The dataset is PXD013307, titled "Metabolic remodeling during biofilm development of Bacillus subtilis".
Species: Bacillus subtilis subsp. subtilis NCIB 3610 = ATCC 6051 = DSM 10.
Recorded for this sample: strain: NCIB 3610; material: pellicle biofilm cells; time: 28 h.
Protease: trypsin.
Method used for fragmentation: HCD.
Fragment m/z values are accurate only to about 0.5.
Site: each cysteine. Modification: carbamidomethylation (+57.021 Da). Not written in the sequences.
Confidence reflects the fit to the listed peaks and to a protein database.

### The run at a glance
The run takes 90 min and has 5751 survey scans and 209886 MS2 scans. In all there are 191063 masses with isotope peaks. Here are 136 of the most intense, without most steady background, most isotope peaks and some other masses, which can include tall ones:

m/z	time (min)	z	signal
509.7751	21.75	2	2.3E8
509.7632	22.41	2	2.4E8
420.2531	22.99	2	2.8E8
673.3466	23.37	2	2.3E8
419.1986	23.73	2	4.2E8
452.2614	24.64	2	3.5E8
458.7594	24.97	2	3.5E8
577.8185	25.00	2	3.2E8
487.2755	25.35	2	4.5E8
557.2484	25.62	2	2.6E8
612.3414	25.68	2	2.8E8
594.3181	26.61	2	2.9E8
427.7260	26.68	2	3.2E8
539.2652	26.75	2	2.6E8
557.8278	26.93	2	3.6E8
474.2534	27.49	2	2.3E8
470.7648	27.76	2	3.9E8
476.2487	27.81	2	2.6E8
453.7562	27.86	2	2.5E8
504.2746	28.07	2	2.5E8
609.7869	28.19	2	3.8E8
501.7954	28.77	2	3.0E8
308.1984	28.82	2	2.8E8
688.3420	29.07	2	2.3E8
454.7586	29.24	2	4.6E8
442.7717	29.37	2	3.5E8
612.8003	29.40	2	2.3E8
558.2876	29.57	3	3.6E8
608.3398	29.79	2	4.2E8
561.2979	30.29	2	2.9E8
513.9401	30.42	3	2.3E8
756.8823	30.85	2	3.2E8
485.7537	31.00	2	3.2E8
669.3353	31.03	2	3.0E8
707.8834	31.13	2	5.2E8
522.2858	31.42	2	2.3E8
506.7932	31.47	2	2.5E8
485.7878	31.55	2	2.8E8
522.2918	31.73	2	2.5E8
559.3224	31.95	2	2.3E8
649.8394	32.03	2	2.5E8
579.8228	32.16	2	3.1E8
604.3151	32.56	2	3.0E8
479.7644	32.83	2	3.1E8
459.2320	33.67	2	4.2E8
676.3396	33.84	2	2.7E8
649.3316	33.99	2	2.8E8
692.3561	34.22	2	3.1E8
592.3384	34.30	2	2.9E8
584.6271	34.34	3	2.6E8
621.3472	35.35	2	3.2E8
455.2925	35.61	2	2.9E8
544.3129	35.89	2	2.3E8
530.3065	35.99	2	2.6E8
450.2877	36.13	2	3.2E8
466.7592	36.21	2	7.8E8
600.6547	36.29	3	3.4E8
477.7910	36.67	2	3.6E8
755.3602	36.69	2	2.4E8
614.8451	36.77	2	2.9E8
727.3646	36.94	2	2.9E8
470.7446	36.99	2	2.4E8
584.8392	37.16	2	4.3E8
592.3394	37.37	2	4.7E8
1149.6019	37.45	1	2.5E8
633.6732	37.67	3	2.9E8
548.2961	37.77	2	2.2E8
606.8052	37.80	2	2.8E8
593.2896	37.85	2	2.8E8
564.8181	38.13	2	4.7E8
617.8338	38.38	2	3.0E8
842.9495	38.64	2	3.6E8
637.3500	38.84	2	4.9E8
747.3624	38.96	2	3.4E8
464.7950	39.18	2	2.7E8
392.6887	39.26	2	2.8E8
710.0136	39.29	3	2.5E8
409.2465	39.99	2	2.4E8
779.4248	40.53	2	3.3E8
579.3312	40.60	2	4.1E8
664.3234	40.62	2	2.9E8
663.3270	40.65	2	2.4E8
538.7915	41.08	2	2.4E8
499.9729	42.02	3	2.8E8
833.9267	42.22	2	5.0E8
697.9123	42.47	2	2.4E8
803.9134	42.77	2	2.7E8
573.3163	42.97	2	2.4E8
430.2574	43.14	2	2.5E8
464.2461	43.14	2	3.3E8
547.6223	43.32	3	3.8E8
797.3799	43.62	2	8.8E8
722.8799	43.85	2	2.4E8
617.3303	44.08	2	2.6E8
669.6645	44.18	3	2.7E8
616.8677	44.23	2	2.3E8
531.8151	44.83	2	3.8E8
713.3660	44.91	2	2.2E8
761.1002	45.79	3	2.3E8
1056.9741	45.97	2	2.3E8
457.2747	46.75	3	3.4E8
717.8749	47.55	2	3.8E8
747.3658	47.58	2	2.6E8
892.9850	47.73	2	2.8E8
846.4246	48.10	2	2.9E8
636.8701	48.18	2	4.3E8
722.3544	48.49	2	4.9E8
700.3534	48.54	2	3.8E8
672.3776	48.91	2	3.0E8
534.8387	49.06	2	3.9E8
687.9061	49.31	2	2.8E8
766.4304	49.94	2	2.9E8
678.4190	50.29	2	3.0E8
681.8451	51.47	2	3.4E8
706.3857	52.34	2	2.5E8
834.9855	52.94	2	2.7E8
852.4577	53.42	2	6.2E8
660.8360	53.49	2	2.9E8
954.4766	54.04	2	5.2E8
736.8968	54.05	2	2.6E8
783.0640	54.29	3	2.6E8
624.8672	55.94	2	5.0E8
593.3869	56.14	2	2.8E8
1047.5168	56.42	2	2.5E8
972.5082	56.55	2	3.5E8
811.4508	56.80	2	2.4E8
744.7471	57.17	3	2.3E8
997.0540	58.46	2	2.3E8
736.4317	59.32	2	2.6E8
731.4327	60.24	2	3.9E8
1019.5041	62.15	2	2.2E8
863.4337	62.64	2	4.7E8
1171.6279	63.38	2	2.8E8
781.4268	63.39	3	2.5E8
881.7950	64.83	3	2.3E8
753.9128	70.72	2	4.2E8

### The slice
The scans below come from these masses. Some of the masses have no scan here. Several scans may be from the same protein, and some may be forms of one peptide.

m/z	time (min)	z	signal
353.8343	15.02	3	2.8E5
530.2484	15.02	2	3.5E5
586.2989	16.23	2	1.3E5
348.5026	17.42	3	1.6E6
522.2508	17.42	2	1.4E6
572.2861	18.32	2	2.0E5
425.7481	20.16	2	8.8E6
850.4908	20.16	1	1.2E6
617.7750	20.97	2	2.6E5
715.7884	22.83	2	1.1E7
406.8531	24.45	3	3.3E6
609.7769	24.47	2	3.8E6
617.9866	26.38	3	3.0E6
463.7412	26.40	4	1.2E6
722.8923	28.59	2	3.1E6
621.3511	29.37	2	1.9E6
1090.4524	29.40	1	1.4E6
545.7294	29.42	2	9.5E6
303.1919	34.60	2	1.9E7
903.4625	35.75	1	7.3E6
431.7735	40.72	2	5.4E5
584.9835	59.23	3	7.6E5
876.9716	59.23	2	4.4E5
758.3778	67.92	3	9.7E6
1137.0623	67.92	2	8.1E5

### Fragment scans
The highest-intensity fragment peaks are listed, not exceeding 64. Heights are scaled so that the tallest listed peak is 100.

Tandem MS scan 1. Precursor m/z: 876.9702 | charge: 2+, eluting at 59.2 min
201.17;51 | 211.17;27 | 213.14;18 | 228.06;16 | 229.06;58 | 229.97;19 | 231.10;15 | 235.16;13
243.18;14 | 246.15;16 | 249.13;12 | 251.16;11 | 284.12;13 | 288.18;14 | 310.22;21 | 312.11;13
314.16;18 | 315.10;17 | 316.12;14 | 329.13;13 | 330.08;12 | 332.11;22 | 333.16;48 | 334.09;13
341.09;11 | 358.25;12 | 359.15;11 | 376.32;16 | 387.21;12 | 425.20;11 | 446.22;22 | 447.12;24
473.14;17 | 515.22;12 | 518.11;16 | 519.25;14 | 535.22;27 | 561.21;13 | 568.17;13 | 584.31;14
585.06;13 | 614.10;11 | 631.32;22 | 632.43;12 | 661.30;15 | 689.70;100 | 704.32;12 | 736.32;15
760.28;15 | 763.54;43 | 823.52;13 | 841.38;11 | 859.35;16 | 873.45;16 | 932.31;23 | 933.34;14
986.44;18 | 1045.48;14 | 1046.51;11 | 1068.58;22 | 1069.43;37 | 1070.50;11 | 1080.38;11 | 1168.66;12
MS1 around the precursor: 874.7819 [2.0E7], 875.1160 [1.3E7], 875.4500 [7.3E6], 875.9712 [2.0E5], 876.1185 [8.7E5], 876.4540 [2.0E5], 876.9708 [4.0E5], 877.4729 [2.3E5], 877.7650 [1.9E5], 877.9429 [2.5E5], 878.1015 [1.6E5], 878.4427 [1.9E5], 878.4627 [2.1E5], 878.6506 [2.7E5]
Assigned peaks: 333.16 is y2 | 446.22 is y3 | 561.21 is y4 | 1068.58 is y8 | 584.31 is y9^2+ | 689.70 is y11^2+ | 229.06 is b2 | 473.14 is b4 | 201.17 is a2
Putative IDs:
1) DIFPLVHQELDIWK [0.99]
Source protein: Tetraprenyl-beta-curcumene synthase (ytpB, O34707)

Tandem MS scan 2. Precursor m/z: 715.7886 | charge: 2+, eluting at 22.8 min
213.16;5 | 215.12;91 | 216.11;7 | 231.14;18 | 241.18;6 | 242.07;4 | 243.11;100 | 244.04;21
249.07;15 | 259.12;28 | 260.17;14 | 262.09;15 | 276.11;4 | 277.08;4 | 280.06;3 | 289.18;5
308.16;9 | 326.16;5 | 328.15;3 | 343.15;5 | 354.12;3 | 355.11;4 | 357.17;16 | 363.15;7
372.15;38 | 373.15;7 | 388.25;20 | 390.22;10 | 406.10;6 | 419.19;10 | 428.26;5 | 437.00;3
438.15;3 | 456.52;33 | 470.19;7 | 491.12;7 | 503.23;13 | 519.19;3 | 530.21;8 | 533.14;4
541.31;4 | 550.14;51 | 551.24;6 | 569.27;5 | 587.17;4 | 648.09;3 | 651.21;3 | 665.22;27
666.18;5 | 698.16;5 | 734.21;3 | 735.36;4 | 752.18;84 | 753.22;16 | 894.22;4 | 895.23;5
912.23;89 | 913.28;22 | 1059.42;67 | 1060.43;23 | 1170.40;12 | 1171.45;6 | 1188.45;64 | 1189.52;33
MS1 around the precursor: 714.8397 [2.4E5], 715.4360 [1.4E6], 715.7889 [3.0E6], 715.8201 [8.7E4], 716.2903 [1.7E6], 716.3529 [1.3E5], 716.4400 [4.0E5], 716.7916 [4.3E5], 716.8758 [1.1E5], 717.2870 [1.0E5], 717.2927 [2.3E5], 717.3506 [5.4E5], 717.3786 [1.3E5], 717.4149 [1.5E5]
Assigned peaks: 262.09 is y2 | 390.22 is y3 | 550.14 is y4 | 665.22 is y5 | 752.18 is y6 | 912.23 is y7 | 456.52 is y7^2+ | 1059.42 is y8 | 530.21 is y8^2+ | 1188.45 is y9 | 243.11 is b2 | 372.15 is b3 | 519.19 is b4 | 533.14 is y4-NH3 | 734.21 is y6-H2O | 894.22 is y7-H2O | 895.23 is y7-NH3 | 1170.40 is y9-H2O | 354.12 is b3-H2O | 355.11 is b3-NH3 | 215.12 is a2 | 491.12 is a4 | 651.21 is a5 | 551.24 is y4 M+1 | 666.18 is y5 M+1 | 753.22 is y6 M+1 | 913.28 is y7 M+1 | 1060.43 is y8 M+1 | 1189.52 is y9 M+1
Putative IDs:
1) IEEFCSDCQSR [0.99]
Source protein: Histidine--tRNA ligase (hisS, O32039)

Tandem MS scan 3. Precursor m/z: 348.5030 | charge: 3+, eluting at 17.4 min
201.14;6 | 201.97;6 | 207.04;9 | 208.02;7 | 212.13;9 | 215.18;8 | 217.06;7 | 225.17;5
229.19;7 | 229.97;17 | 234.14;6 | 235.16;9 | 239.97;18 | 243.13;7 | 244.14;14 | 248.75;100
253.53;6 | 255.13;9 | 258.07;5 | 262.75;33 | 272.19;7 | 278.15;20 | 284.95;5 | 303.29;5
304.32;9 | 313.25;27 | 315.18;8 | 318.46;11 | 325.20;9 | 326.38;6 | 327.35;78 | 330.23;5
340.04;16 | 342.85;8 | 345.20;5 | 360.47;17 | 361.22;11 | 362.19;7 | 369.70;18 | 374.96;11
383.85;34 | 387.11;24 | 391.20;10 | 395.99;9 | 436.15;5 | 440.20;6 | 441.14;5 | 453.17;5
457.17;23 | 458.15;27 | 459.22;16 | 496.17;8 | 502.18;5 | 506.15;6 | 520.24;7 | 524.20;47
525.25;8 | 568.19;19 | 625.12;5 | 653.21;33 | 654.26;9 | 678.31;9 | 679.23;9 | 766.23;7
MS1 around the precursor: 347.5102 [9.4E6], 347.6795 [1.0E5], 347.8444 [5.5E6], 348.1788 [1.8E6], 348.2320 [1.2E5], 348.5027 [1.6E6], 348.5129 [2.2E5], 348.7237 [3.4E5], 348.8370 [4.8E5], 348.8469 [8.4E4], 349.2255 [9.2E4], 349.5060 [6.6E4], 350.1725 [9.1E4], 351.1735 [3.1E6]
Assigned peaks: 278.15 is y2 | 391.20 is y3 | 520.24 is y4 | 272.19 is b2 | 387.11 is b3 | 524.20 is b4 | 262.75 is b4^2+ | 653.21 is b5 | 327.35 is b5^2+ | 766.23 is b6 | 383.85 is b6^2+ | 506.15 is b4-H2O | 244.14 is a2 | 525.25 is b4 M+1 | 654.26 is b5 M+1
Putative IDs:
1) DRDHELMK [0.99]
Source protein: Histidine--tRNA ligase (hisS, O32039)

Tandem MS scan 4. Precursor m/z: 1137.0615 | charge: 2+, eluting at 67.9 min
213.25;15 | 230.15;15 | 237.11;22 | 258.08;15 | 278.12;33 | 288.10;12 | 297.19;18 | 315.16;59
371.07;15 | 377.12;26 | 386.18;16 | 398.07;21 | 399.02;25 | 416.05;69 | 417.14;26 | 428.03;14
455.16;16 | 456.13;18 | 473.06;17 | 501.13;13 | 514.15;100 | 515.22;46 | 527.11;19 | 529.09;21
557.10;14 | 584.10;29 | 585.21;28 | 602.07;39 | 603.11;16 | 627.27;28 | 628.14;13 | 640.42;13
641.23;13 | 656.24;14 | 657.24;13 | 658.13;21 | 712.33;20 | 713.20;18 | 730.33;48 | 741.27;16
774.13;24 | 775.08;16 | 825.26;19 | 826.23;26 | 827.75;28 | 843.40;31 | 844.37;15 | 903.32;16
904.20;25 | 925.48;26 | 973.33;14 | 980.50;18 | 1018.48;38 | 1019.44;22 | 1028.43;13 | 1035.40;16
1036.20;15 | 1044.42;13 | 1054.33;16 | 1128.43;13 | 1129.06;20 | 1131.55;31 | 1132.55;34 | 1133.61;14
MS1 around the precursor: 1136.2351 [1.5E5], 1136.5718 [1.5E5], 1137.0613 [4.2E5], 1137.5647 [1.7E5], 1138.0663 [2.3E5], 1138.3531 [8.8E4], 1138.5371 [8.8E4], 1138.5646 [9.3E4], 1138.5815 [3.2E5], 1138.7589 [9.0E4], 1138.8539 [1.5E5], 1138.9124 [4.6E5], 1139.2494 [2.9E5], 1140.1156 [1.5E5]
Assigned peaks: 278.12 is y2 | 377.12 is y3 | 514.15 is y4 | 627.27 is y5 | 903.32 is y7 | 1018.48 is y8 | 1131.55 is y9 | 315.16 is b3 | 416.05 is b4 | 473.06 is b5 | 730.33 is b7 | 843.40 is b8 | 297.19 is b3-H2O | 398.07 is b4-H2O | 399.02 is b4-NH3 | 455.16 is b5-H2O | 456.13 is b5-NH3 | 584.10 is b6-H2O | 712.33 is b7-H2O | 825.26 is b8-H2O | 826.23 is b8-NH3 | 1054.33 is b10-NH3 | 602.07 is b6 or y10^2+ | 417.14 is b4 M+1 | 515.22 is y4 M+1 | 628.14 is y5 M+1 | 844.37 is b8 M+1 | 1019.44 is y8 M+1
Putative IDs:
1) DAQTGEQIEVALDEFIHVMK [0.99]
Source protein: Histidine--tRNA ligase (hisS, O32039)

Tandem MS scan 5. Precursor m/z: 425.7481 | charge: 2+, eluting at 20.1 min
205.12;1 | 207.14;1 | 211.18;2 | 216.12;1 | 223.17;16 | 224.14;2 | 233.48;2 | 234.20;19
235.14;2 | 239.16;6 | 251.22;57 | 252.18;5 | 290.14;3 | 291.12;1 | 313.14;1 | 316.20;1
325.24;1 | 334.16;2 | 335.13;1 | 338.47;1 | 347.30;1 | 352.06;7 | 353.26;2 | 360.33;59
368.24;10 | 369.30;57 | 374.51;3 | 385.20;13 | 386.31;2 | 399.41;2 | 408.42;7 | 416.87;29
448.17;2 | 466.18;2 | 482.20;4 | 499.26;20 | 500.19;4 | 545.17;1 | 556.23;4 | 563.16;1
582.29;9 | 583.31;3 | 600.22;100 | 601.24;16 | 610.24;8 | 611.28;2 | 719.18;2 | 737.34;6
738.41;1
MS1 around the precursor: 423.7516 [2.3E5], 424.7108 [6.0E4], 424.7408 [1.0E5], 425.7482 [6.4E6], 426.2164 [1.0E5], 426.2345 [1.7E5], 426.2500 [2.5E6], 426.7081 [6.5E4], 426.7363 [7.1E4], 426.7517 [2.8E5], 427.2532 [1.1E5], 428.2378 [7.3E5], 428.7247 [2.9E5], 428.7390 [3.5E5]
Assigned peaks: 385.20 is y3 | 499.26 is y4 | 600.22 is y5 | 737.34 is y6 | 369.30 is y6^2+ | 251.22 is b2 | 352.06 is b3 | 368.24 is y3-NH3 | 482.20 is y4-NH3 | 582.29 is y5-H2O | 360.33 is y6-H2O^2+ | 334.16 is b3-H2O | 223.17 is a2 | 416.87 is parent-H2O^2+ | 353.26 is b3 M+1 | 386.31 is y3 M+1 | 500.19 is y4 M+1 | 601.24 is y5 M+1 | 738.41 is y6 M+1
Putative IDs:
1) LHTNPLR [0.99]
Source protein: Histidine--tRNA ligase (hisS, O32039)

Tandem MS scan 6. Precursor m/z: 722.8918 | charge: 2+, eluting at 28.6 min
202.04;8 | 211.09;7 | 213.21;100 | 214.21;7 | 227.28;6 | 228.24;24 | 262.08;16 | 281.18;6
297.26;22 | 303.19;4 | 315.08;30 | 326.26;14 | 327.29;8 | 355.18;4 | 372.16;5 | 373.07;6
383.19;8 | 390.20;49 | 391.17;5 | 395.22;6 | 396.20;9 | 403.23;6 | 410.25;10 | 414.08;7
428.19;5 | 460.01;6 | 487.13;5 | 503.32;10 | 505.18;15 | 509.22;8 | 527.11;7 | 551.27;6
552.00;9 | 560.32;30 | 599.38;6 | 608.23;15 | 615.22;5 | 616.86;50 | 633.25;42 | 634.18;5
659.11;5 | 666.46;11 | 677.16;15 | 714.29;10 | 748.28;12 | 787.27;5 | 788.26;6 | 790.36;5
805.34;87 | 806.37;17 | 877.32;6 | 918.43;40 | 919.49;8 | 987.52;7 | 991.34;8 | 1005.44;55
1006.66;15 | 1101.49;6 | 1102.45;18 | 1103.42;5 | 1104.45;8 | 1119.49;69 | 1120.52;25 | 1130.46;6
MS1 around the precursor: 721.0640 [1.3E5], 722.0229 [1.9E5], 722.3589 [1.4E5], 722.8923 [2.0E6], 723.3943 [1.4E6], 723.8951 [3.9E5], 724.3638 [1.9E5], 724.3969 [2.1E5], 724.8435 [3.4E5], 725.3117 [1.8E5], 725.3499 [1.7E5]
Assigned peaks: 303.19 is y2 | 390.20 is y3 | 505.18 is y4 | 633.25 is y5 | 748.28 is y6 | 805.34 is y7 | 403.23 is y7^2+ | 918.43 is y8 | 1005.44 is y9 | 503.32 is y9^2+ | 1119.49 is y10 | 560.32 is y10^2+ | 616.86 is y11^2+ | 666.46 is y12^2+ | 213.21 is b2 | 326.26 is b3 | 372.16 is y3-H2O | 487.13 is y4-H2O | 615.22 is y5-H2O | 787.27 is y7-H2O | 788.26 is y7-NH3 | 987.52 is y9-H2O | 1101.49 is y10-H2O | 1102.45 is y10-NH3 | 509.22 is b5-H2O | 391.17 is y3 M+1 | 634.18 is y5 M+1 | 806.37 is y7 M+1 | 919.49 is y8 M+1 | 1103.42 is y10-NH3 M+1 | 1120.52 is y10 M+1
Putative IDs:
1) LVINSLGDQDSRK [0.99]
Source protein: Histidine--tRNA ligase (hisS, O32039)

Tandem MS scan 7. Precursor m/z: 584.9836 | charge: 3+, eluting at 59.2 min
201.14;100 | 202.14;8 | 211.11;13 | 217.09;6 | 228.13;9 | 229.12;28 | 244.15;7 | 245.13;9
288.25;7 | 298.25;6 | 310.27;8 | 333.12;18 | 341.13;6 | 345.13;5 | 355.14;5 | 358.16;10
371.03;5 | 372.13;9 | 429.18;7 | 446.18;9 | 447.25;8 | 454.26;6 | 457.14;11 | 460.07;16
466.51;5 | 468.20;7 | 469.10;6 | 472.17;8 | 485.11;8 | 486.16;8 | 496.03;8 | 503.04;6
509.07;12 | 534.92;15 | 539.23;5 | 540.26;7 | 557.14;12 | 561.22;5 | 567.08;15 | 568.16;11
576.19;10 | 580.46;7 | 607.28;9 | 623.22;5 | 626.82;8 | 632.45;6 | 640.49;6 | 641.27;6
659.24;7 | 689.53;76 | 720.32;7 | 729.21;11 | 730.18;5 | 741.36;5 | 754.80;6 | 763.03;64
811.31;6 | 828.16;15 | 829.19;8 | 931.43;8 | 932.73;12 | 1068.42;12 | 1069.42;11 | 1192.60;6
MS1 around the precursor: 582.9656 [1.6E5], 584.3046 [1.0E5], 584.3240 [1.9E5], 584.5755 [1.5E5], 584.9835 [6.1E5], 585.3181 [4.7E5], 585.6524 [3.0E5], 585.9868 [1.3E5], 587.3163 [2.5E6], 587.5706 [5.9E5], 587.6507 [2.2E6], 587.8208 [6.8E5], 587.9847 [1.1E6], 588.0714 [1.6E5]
The same neutral mass as scan 1, at another charge and at about the same time. Recurring here: scan 1's b2, y2, y3, y4, y8 and y11^2+.
Assigned peaks: 333.12 is y2 | 446.18 is y3 | 561.22 is y4 | 931.43 is y7 | 1068.42 is y8 | 534.92 is y8^2+ | 689.53 is y11^2+ | 460.07 is y11^3+ | 763.03 is y12^2+ | 509.07 is y12^3+ | 229.12 is b2 | 540.26 is b9^2+ | 1192.60 is b10 | 429.18 is y3-NH3 | 457.14 is y7-H2O^2+ | 211.11 is b2-H2O | 358.16 is b3-H2O | 201.14 is a2
Putative IDs:
1) DIFPLVHQELDIWK [0.99]
Source protein: Tetraprenyl-beta-curcumene synthase (ytpB, O34707)

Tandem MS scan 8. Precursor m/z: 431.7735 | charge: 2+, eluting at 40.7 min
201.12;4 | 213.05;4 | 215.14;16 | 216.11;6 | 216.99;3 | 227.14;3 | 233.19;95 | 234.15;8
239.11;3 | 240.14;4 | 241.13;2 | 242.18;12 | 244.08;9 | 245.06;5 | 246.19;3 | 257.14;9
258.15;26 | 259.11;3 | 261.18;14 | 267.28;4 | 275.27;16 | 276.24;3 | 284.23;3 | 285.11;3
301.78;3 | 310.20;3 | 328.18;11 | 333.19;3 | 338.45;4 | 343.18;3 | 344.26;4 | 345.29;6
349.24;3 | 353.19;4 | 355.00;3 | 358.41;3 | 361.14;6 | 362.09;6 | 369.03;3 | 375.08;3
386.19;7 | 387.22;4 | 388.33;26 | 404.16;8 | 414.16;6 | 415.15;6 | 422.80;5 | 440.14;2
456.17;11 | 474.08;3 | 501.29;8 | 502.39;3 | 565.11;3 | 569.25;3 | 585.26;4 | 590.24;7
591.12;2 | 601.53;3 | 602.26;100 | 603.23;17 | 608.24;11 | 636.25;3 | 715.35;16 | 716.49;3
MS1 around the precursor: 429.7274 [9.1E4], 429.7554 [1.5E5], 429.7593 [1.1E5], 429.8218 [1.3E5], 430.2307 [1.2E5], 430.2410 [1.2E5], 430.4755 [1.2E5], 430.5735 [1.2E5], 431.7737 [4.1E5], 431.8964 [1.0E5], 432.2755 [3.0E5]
Assigned peaks: 275.27 is y2 | 388.33 is y3 | 501.29 is y4 | 602.26 is y5 | 715.35 is y6 | 261.18 is b2 | 362.09 is b3 | 257.14 is y2-H2O | 258.15 is y2-NH3 | 233.19 is a2 | 502.39 is y4 M+1 | 603.23 is y5 M+1
Putative IDs:
1) FITLLQK [0.99]
Source protein: UPF0178 protein YqxD (yqxD, P17868)

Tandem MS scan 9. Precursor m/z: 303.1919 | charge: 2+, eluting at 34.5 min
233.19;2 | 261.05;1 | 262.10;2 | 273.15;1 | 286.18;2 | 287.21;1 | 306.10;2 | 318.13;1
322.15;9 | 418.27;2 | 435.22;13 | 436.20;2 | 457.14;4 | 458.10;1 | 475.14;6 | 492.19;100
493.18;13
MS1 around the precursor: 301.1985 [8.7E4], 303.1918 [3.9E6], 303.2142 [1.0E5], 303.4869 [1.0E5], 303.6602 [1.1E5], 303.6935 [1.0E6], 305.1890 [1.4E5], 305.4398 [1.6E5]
Assigned peaks: -
Putative IDs: unknown

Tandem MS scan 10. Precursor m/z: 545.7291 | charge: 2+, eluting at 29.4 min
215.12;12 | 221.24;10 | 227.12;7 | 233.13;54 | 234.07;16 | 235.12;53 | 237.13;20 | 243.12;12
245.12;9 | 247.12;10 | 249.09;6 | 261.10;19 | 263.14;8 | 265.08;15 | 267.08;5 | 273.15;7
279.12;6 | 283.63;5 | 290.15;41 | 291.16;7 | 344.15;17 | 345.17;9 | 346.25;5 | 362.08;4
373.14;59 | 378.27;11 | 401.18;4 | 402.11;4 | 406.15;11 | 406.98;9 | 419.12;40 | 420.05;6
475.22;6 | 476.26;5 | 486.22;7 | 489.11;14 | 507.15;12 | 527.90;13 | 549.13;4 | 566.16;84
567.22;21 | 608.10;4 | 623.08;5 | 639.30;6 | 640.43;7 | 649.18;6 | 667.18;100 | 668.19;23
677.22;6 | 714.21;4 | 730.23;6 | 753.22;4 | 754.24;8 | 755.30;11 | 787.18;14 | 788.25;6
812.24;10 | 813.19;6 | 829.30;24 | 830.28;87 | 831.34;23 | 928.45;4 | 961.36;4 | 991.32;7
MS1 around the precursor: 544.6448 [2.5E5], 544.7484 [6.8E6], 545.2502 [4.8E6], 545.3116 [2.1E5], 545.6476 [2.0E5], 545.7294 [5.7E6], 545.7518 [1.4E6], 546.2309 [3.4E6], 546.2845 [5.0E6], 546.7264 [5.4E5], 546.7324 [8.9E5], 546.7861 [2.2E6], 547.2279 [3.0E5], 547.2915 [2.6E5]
Assigned peaks: 290.15 is y2 | 419.12 is y3 | 566.16 is y4 | 283.63 is y4^2+ | 667.18 is y5 | 830.28 is y6 | 961.36 is y7 | 261.10 is b2 | 401.18 is y3-H2O | 402.11 is y3-NH3 | 549.13 is y4-NH3 | 649.18 is y5-H2O | 812.24 is y6-H2O | 243.12 is b2-H2O | 406.15 is b3-H2O | 507.15 is b4-H2O | 233.13 is a2 | 420.05 is y3 M+1 | 567.22 is y4 M+1 | 668.19 is y5 M+1 | 831.34 is y6 M+1
Putative IDs:
1) EMYTFEDR [0.99]
Source protein: Histidine--tRNA ligase (hisS, O32039)

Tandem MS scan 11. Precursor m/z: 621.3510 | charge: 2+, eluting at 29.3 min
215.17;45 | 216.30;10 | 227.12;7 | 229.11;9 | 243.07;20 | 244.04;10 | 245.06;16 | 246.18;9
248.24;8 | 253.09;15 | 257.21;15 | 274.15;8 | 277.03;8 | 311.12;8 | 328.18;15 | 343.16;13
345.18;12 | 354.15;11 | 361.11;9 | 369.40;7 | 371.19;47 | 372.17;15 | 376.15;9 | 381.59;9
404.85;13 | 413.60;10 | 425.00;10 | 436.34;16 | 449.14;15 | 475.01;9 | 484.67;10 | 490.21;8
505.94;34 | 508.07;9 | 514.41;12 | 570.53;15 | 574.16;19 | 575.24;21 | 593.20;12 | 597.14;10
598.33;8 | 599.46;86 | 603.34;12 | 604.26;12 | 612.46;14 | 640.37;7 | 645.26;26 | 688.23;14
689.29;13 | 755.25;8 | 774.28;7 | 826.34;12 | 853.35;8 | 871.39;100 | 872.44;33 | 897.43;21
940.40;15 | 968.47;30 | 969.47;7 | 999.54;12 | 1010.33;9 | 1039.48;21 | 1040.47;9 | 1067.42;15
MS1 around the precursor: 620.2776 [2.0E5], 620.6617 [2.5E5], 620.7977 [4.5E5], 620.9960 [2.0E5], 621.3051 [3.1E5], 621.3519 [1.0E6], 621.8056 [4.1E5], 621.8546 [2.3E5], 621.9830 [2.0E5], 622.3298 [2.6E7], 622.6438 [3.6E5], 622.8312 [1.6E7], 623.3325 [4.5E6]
Assigned peaks: 274.15 is y2 | 345.18 is y3 | 645.26 is y7 | 774.28 is y8 | 871.39 is y9 | 436.34 is y9^2+ | 514.41 is y10^2+ | 215.17 is b2 | 371.19 is b3 | 597.14 is b5 | 755.25 is b7 | 826.34 is b8 | 897.43 is b9 | 968.47 is b10 | 1067.42 is b11 | 328.18 is y3-NH3 | 853.35 is y9-H2O | 354.15 is b3-NH3 | 343.16 is a3 | 612.46 is parent-H2O^2+ | 372.17 is b3 M+1 | 872.44 is y9 M+1 | 969.47 is b10 M+1
Putative IDs:
1) TLRPEGTAAAVR [0.99]
Source protein: Histidine--tRNA ligase (hisS, O32039)

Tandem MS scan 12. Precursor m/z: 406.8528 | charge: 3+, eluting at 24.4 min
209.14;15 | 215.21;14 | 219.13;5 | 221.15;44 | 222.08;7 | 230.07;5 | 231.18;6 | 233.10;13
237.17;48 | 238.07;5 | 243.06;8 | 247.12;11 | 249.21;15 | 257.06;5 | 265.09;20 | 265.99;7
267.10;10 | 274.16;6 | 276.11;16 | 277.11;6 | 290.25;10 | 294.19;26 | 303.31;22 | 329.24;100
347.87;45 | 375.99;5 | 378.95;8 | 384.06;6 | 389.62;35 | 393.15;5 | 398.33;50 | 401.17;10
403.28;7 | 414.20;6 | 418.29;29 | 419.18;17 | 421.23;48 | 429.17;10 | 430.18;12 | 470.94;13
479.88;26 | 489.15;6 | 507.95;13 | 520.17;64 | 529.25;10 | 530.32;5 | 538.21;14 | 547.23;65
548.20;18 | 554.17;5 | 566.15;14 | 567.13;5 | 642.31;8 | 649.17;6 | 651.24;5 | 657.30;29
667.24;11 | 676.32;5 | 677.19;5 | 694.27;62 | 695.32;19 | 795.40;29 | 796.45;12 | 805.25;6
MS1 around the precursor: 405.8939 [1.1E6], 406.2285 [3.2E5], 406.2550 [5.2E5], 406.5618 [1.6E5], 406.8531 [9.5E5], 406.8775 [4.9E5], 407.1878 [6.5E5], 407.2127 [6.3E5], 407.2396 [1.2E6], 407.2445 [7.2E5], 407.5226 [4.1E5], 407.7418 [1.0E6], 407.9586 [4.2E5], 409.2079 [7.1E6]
Against scan 10, the neutral mass is about 128.09 Da heavier. Shifted by that mass, divided by the ion's charge: that scan's y2 to 418.29 (y3 here), y3 to 547.23 (y4 here), y4 to 694.27 (y5 here), y4^2+ to 347.87 (y5^2+ here), y5 to 795.40 (y6 here).
Assigned peaks: 303.31 is y2 | 418.29 is y3 | 547.23 is y4 | 274.16 is y4^2+ | 694.27 is y5 | 347.87 is y5^2+ | 795.40 is y6 | 398.33 is y6^2+ | 479.88 is y7^2+ | 243.06 is b2-H2O | 233.10 is a2 | 548.20 is y4 M+1 | 695.32 is y5 M+1 | 796.45 is y6 M+1
Putative IDs:
1) EMYTFEDRK [0.99]
Source protein: Histidine--tRNA ligase (hisS, O32039)

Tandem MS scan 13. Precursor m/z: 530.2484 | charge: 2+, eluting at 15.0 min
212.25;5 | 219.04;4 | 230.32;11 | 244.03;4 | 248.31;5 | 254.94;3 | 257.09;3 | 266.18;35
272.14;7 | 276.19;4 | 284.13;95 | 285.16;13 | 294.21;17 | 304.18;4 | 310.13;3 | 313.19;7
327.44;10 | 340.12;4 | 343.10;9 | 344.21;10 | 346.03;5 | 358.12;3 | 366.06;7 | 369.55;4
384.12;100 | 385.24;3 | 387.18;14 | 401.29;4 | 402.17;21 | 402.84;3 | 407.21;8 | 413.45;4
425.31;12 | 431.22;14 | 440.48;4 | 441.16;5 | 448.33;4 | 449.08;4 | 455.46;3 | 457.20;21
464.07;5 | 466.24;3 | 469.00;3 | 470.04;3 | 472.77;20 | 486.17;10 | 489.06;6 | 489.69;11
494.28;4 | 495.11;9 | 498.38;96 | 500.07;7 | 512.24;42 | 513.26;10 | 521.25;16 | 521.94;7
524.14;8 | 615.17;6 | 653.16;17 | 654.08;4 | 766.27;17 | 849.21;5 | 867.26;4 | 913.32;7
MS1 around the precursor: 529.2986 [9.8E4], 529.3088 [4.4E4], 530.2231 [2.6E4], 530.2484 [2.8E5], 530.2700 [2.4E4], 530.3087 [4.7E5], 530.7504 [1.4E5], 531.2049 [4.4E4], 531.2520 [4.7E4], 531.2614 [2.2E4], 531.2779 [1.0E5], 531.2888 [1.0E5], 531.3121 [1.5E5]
Compared with scan 3, the neutral mass is about 16.00 Da heavier. Shared peaks include that scan's b2, b3, b4, b5, b6 and b6^2+. Shifted by that mass: that scan's y2 to 294.21, y3 to 407.21.
Assigned peaks: 294.21 is y2 | 407.21 is y3 | 472.77 is y7^2+ | 272.14 is b2 | 387.18 is b3 | 524.14 is b4 | 653.16 is b5 | 766.27 is b6 | 384.12 is b6^2+ | 913.32 is b7 | 457.20 is b7^2+ | 276.19 is y2-H2O | 244.03 is a2 | 521.25 is parent-H2O^2+ | 654.08 is b5 M+1
Putative IDs:
1) DRDHELM[Oxidation]K [0.99]
Source protein: Histidine--tRNA ligase (hisS, O32039)

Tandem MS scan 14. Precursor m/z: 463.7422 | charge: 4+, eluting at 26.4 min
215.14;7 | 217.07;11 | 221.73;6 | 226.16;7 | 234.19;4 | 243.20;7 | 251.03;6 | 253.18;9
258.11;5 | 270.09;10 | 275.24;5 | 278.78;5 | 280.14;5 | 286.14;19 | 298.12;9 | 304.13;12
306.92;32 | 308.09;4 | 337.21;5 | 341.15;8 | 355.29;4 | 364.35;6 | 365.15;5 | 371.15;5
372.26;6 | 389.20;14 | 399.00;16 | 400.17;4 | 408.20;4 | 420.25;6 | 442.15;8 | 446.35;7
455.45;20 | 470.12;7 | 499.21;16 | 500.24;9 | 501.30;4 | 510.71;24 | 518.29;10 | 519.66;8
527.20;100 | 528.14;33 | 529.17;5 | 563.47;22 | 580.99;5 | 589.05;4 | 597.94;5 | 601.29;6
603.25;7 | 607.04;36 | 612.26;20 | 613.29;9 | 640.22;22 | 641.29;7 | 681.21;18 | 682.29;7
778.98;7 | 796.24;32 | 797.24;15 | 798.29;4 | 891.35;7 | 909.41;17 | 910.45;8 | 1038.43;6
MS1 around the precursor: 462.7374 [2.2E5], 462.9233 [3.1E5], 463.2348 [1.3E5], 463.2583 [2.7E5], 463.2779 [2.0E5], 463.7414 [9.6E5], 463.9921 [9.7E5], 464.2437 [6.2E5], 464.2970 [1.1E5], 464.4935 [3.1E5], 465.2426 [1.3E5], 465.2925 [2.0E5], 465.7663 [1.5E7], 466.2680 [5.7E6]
Assigned peaks: 275.24 is y2 | 389.20 is y3 | 518.29 is y4 | 681.21 is y5 | 796.24 is y6 | 909.41 is y7 | 563.47 is y9^2+ | 607.04 is y10^2+ | 270.09 is b2 | 470.12 is b4 | 527.20 is b5 | 640.22 is b6 | 258.11 is y2-NH3 | 891.35 is y7-H2O | 510.71 is y8-H2O^2+ | 442.15 is a4 | 499.21 is a5 | 612.26 is a6 | 519.66 is y8^2+ or b10-H2O^2+ | 528.14 is b5 M+1 | 641.29 is b6 M+1 | 682.29 is y5 M+1 | 797.24 is y6 M+1 | 910.45 is y7 M+1
Putative IDs:
1) LREAGISSEIDYENKK [0.99]
Source protein: Histidine--tRNA ligase (hisS, O32039)

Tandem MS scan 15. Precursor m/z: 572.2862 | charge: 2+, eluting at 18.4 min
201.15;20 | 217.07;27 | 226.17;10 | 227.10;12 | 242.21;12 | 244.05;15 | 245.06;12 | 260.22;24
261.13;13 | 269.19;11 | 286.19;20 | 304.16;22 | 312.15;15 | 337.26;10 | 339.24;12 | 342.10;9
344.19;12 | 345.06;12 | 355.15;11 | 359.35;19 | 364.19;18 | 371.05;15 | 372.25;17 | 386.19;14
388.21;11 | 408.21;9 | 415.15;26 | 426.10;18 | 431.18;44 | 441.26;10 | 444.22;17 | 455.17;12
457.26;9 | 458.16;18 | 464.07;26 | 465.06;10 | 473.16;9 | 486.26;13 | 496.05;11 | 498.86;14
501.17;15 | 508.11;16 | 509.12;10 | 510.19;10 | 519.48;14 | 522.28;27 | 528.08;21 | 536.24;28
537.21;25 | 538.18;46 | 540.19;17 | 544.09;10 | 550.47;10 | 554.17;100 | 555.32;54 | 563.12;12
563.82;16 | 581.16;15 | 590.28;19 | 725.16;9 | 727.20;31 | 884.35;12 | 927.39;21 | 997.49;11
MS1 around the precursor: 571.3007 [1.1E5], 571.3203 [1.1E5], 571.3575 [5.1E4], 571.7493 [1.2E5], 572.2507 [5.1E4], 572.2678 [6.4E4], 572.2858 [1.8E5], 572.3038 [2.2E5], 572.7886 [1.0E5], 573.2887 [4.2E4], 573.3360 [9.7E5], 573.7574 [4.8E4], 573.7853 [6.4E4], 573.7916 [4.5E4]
Assigned peaks: 260.22 is y2 | 590.28 is y5 | 727.20 is y6 | 364.19 is y6^2+ | 927.39 is y8 | 217.07 is b2 | 304.16 is b3 | 554.17 is b5 | 884.35 is b8 | 997.49 is b9 | 242.21 is y2-H2O | 286.19 is b3-H2O | 536.24 is b5-H2O | 563.12 is parent-H2O^2+
Putative IDs:
1) SESIHNSELK [0.99]
Source protein: Tetraprenyl-beta-curcumene synthase (ytpB, O34707)

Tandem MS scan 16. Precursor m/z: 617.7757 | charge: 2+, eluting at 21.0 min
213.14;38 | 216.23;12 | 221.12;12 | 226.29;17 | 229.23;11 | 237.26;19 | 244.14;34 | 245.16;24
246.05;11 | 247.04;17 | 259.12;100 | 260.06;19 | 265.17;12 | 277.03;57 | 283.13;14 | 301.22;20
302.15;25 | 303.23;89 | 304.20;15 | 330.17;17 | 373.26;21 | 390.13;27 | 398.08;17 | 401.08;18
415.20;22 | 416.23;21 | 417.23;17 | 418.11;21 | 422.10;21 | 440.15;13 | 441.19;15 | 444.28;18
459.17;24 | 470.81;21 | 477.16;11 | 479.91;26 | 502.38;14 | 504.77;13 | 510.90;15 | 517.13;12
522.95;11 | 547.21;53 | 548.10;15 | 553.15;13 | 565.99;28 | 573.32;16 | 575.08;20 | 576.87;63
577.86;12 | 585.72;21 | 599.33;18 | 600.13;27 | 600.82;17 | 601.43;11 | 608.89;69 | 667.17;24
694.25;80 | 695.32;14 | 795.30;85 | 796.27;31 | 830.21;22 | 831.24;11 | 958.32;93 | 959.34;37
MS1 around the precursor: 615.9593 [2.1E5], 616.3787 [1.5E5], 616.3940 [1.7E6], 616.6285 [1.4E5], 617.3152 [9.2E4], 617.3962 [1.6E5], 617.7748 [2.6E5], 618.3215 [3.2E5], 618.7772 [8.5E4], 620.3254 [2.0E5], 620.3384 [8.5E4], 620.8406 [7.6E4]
Compared with scan 12, this peptide measures about 16.00 Da heavier. Shared peaks include that scan's y2, y3, y4, y5, y6 and y6^2+.
Assigned peaks: 303.23 is y2 | 418.11 is y3 | 547.21 is y4 | 694.25 is y5 | 795.30 is y6 | 398.08 is y6^2+ | 958.32 is y7 | 553.15 is y8^2+ | 277.03 is b2 | 440.15 is b3 | 401.08 is y3-NH3 | 422.10 is b3-H2O | 608.89 is parent-H2O^2+ | 548.10 is y4 M+1 | 695.32 is y5 M+1 | 796.27 is y6 M+1 | 959.34 is y7 M+1
Putative IDs:
1) EM[Oxidation]YTFEDRK [0.99]
Source protein: Histidine--tRNA ligase (hisS, O32039)

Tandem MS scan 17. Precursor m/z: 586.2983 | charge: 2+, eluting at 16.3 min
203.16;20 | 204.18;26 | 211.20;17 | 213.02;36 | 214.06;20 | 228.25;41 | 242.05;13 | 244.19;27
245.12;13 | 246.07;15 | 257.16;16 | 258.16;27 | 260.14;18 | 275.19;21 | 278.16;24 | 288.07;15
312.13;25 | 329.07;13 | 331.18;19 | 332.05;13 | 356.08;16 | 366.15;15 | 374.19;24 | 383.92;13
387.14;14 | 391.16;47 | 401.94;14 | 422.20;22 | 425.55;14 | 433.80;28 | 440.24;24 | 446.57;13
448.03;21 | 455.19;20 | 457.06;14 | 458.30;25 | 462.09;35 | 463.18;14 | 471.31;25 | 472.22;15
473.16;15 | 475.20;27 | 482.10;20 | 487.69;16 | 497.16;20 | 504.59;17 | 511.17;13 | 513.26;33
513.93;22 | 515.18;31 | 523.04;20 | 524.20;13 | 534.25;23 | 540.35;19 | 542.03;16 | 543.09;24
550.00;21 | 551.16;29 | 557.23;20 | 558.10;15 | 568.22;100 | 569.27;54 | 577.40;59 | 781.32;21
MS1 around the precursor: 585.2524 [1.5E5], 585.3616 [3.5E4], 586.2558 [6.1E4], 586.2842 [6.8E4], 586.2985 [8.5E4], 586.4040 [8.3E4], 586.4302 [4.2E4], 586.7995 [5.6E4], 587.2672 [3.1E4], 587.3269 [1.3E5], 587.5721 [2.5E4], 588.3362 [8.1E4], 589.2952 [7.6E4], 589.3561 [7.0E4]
Against scan 3, this peptide measures about 128.09 Da heavier. The peaks in common include scan 3's y2 and y3. Moved by the same mass: that scan's b3 to 515.18 (b4 here), b5 to 781.32 (b6 here).
Assigned peaks: 278.16 is y2 | 391.16 is y3 | 244.19 is b2 | 515.18 is b4 | 781.32 is b6 | 260.14 is y2-H2O | 497.16 is b4-H2O | 513.26 is b8^2+ or y8-H2O^2+ | 577.40 is parent-H2O^2+
Putative IDs:
1) KDRDHELMK [0.90]
Source protein: Histidine--tRNA ligase (hisS, O32039)

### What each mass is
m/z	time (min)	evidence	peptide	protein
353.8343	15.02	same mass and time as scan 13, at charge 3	DRDHELM[Oxidation]K	hisS
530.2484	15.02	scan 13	DRDHELM[Oxidation]K	hisS
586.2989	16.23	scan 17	KDRDHELMK	hisS
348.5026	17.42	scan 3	DRDHELMK	hisS
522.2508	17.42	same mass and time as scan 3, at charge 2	DRDHELMK	hisS
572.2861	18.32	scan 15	SESIHNSELK	ytpB
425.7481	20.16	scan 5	LHTNPLR	hisS
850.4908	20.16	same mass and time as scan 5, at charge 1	LHTNPLR	hisS
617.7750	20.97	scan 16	EM[Oxidation]YTFEDRK	hisS
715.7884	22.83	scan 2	IEEFCSDCQSR	hisS
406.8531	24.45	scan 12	EMYTFEDRK	hisS
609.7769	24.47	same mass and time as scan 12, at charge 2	EMYTFEDRK	hisS
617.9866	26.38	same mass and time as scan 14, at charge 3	LREAGISSEIDYENKK	hisS
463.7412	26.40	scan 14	LREAGISSEIDYENKK	hisS
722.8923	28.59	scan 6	LVINSLGDQDSRK	hisS
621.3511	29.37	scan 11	TLRPEGTAAAVR	hisS
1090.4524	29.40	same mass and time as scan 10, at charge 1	EMYTFEDR	hisS
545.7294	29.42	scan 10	EMYTFEDR	hisS
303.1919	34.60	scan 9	unknown	-
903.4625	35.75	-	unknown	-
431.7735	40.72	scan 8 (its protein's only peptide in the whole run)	FITLLQK	yqxD (rests on one peptide)
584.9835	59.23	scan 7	DIFPLVHQELDIWK	ytpB
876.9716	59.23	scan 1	DIFPLVHQELDIWK	ytpB
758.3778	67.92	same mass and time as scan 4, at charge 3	DAQTGEQIEVALDEFIHVMK	hisS
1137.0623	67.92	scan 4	DAQTGEQIEVALDEFIHVMK	hisS

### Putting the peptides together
- Scans 1, 7 and 15: 2 peptides of Tetraprenyl-beta-curcumene synthase (ytpB, O34707). These scans cover residues 17-30 and 33-42 of its 367 residues.
- Scans 2, 3, 4, 5, 6, 10, 11, 12, 13, 14, 16 and 17: 10 peptides of Histidine--tRNA ligase (hisS, O32039). These scans cover residues 64-72, 77-88, 162-174, 188-205, 211-219, 352-367 and 400-419 of its 424 residues.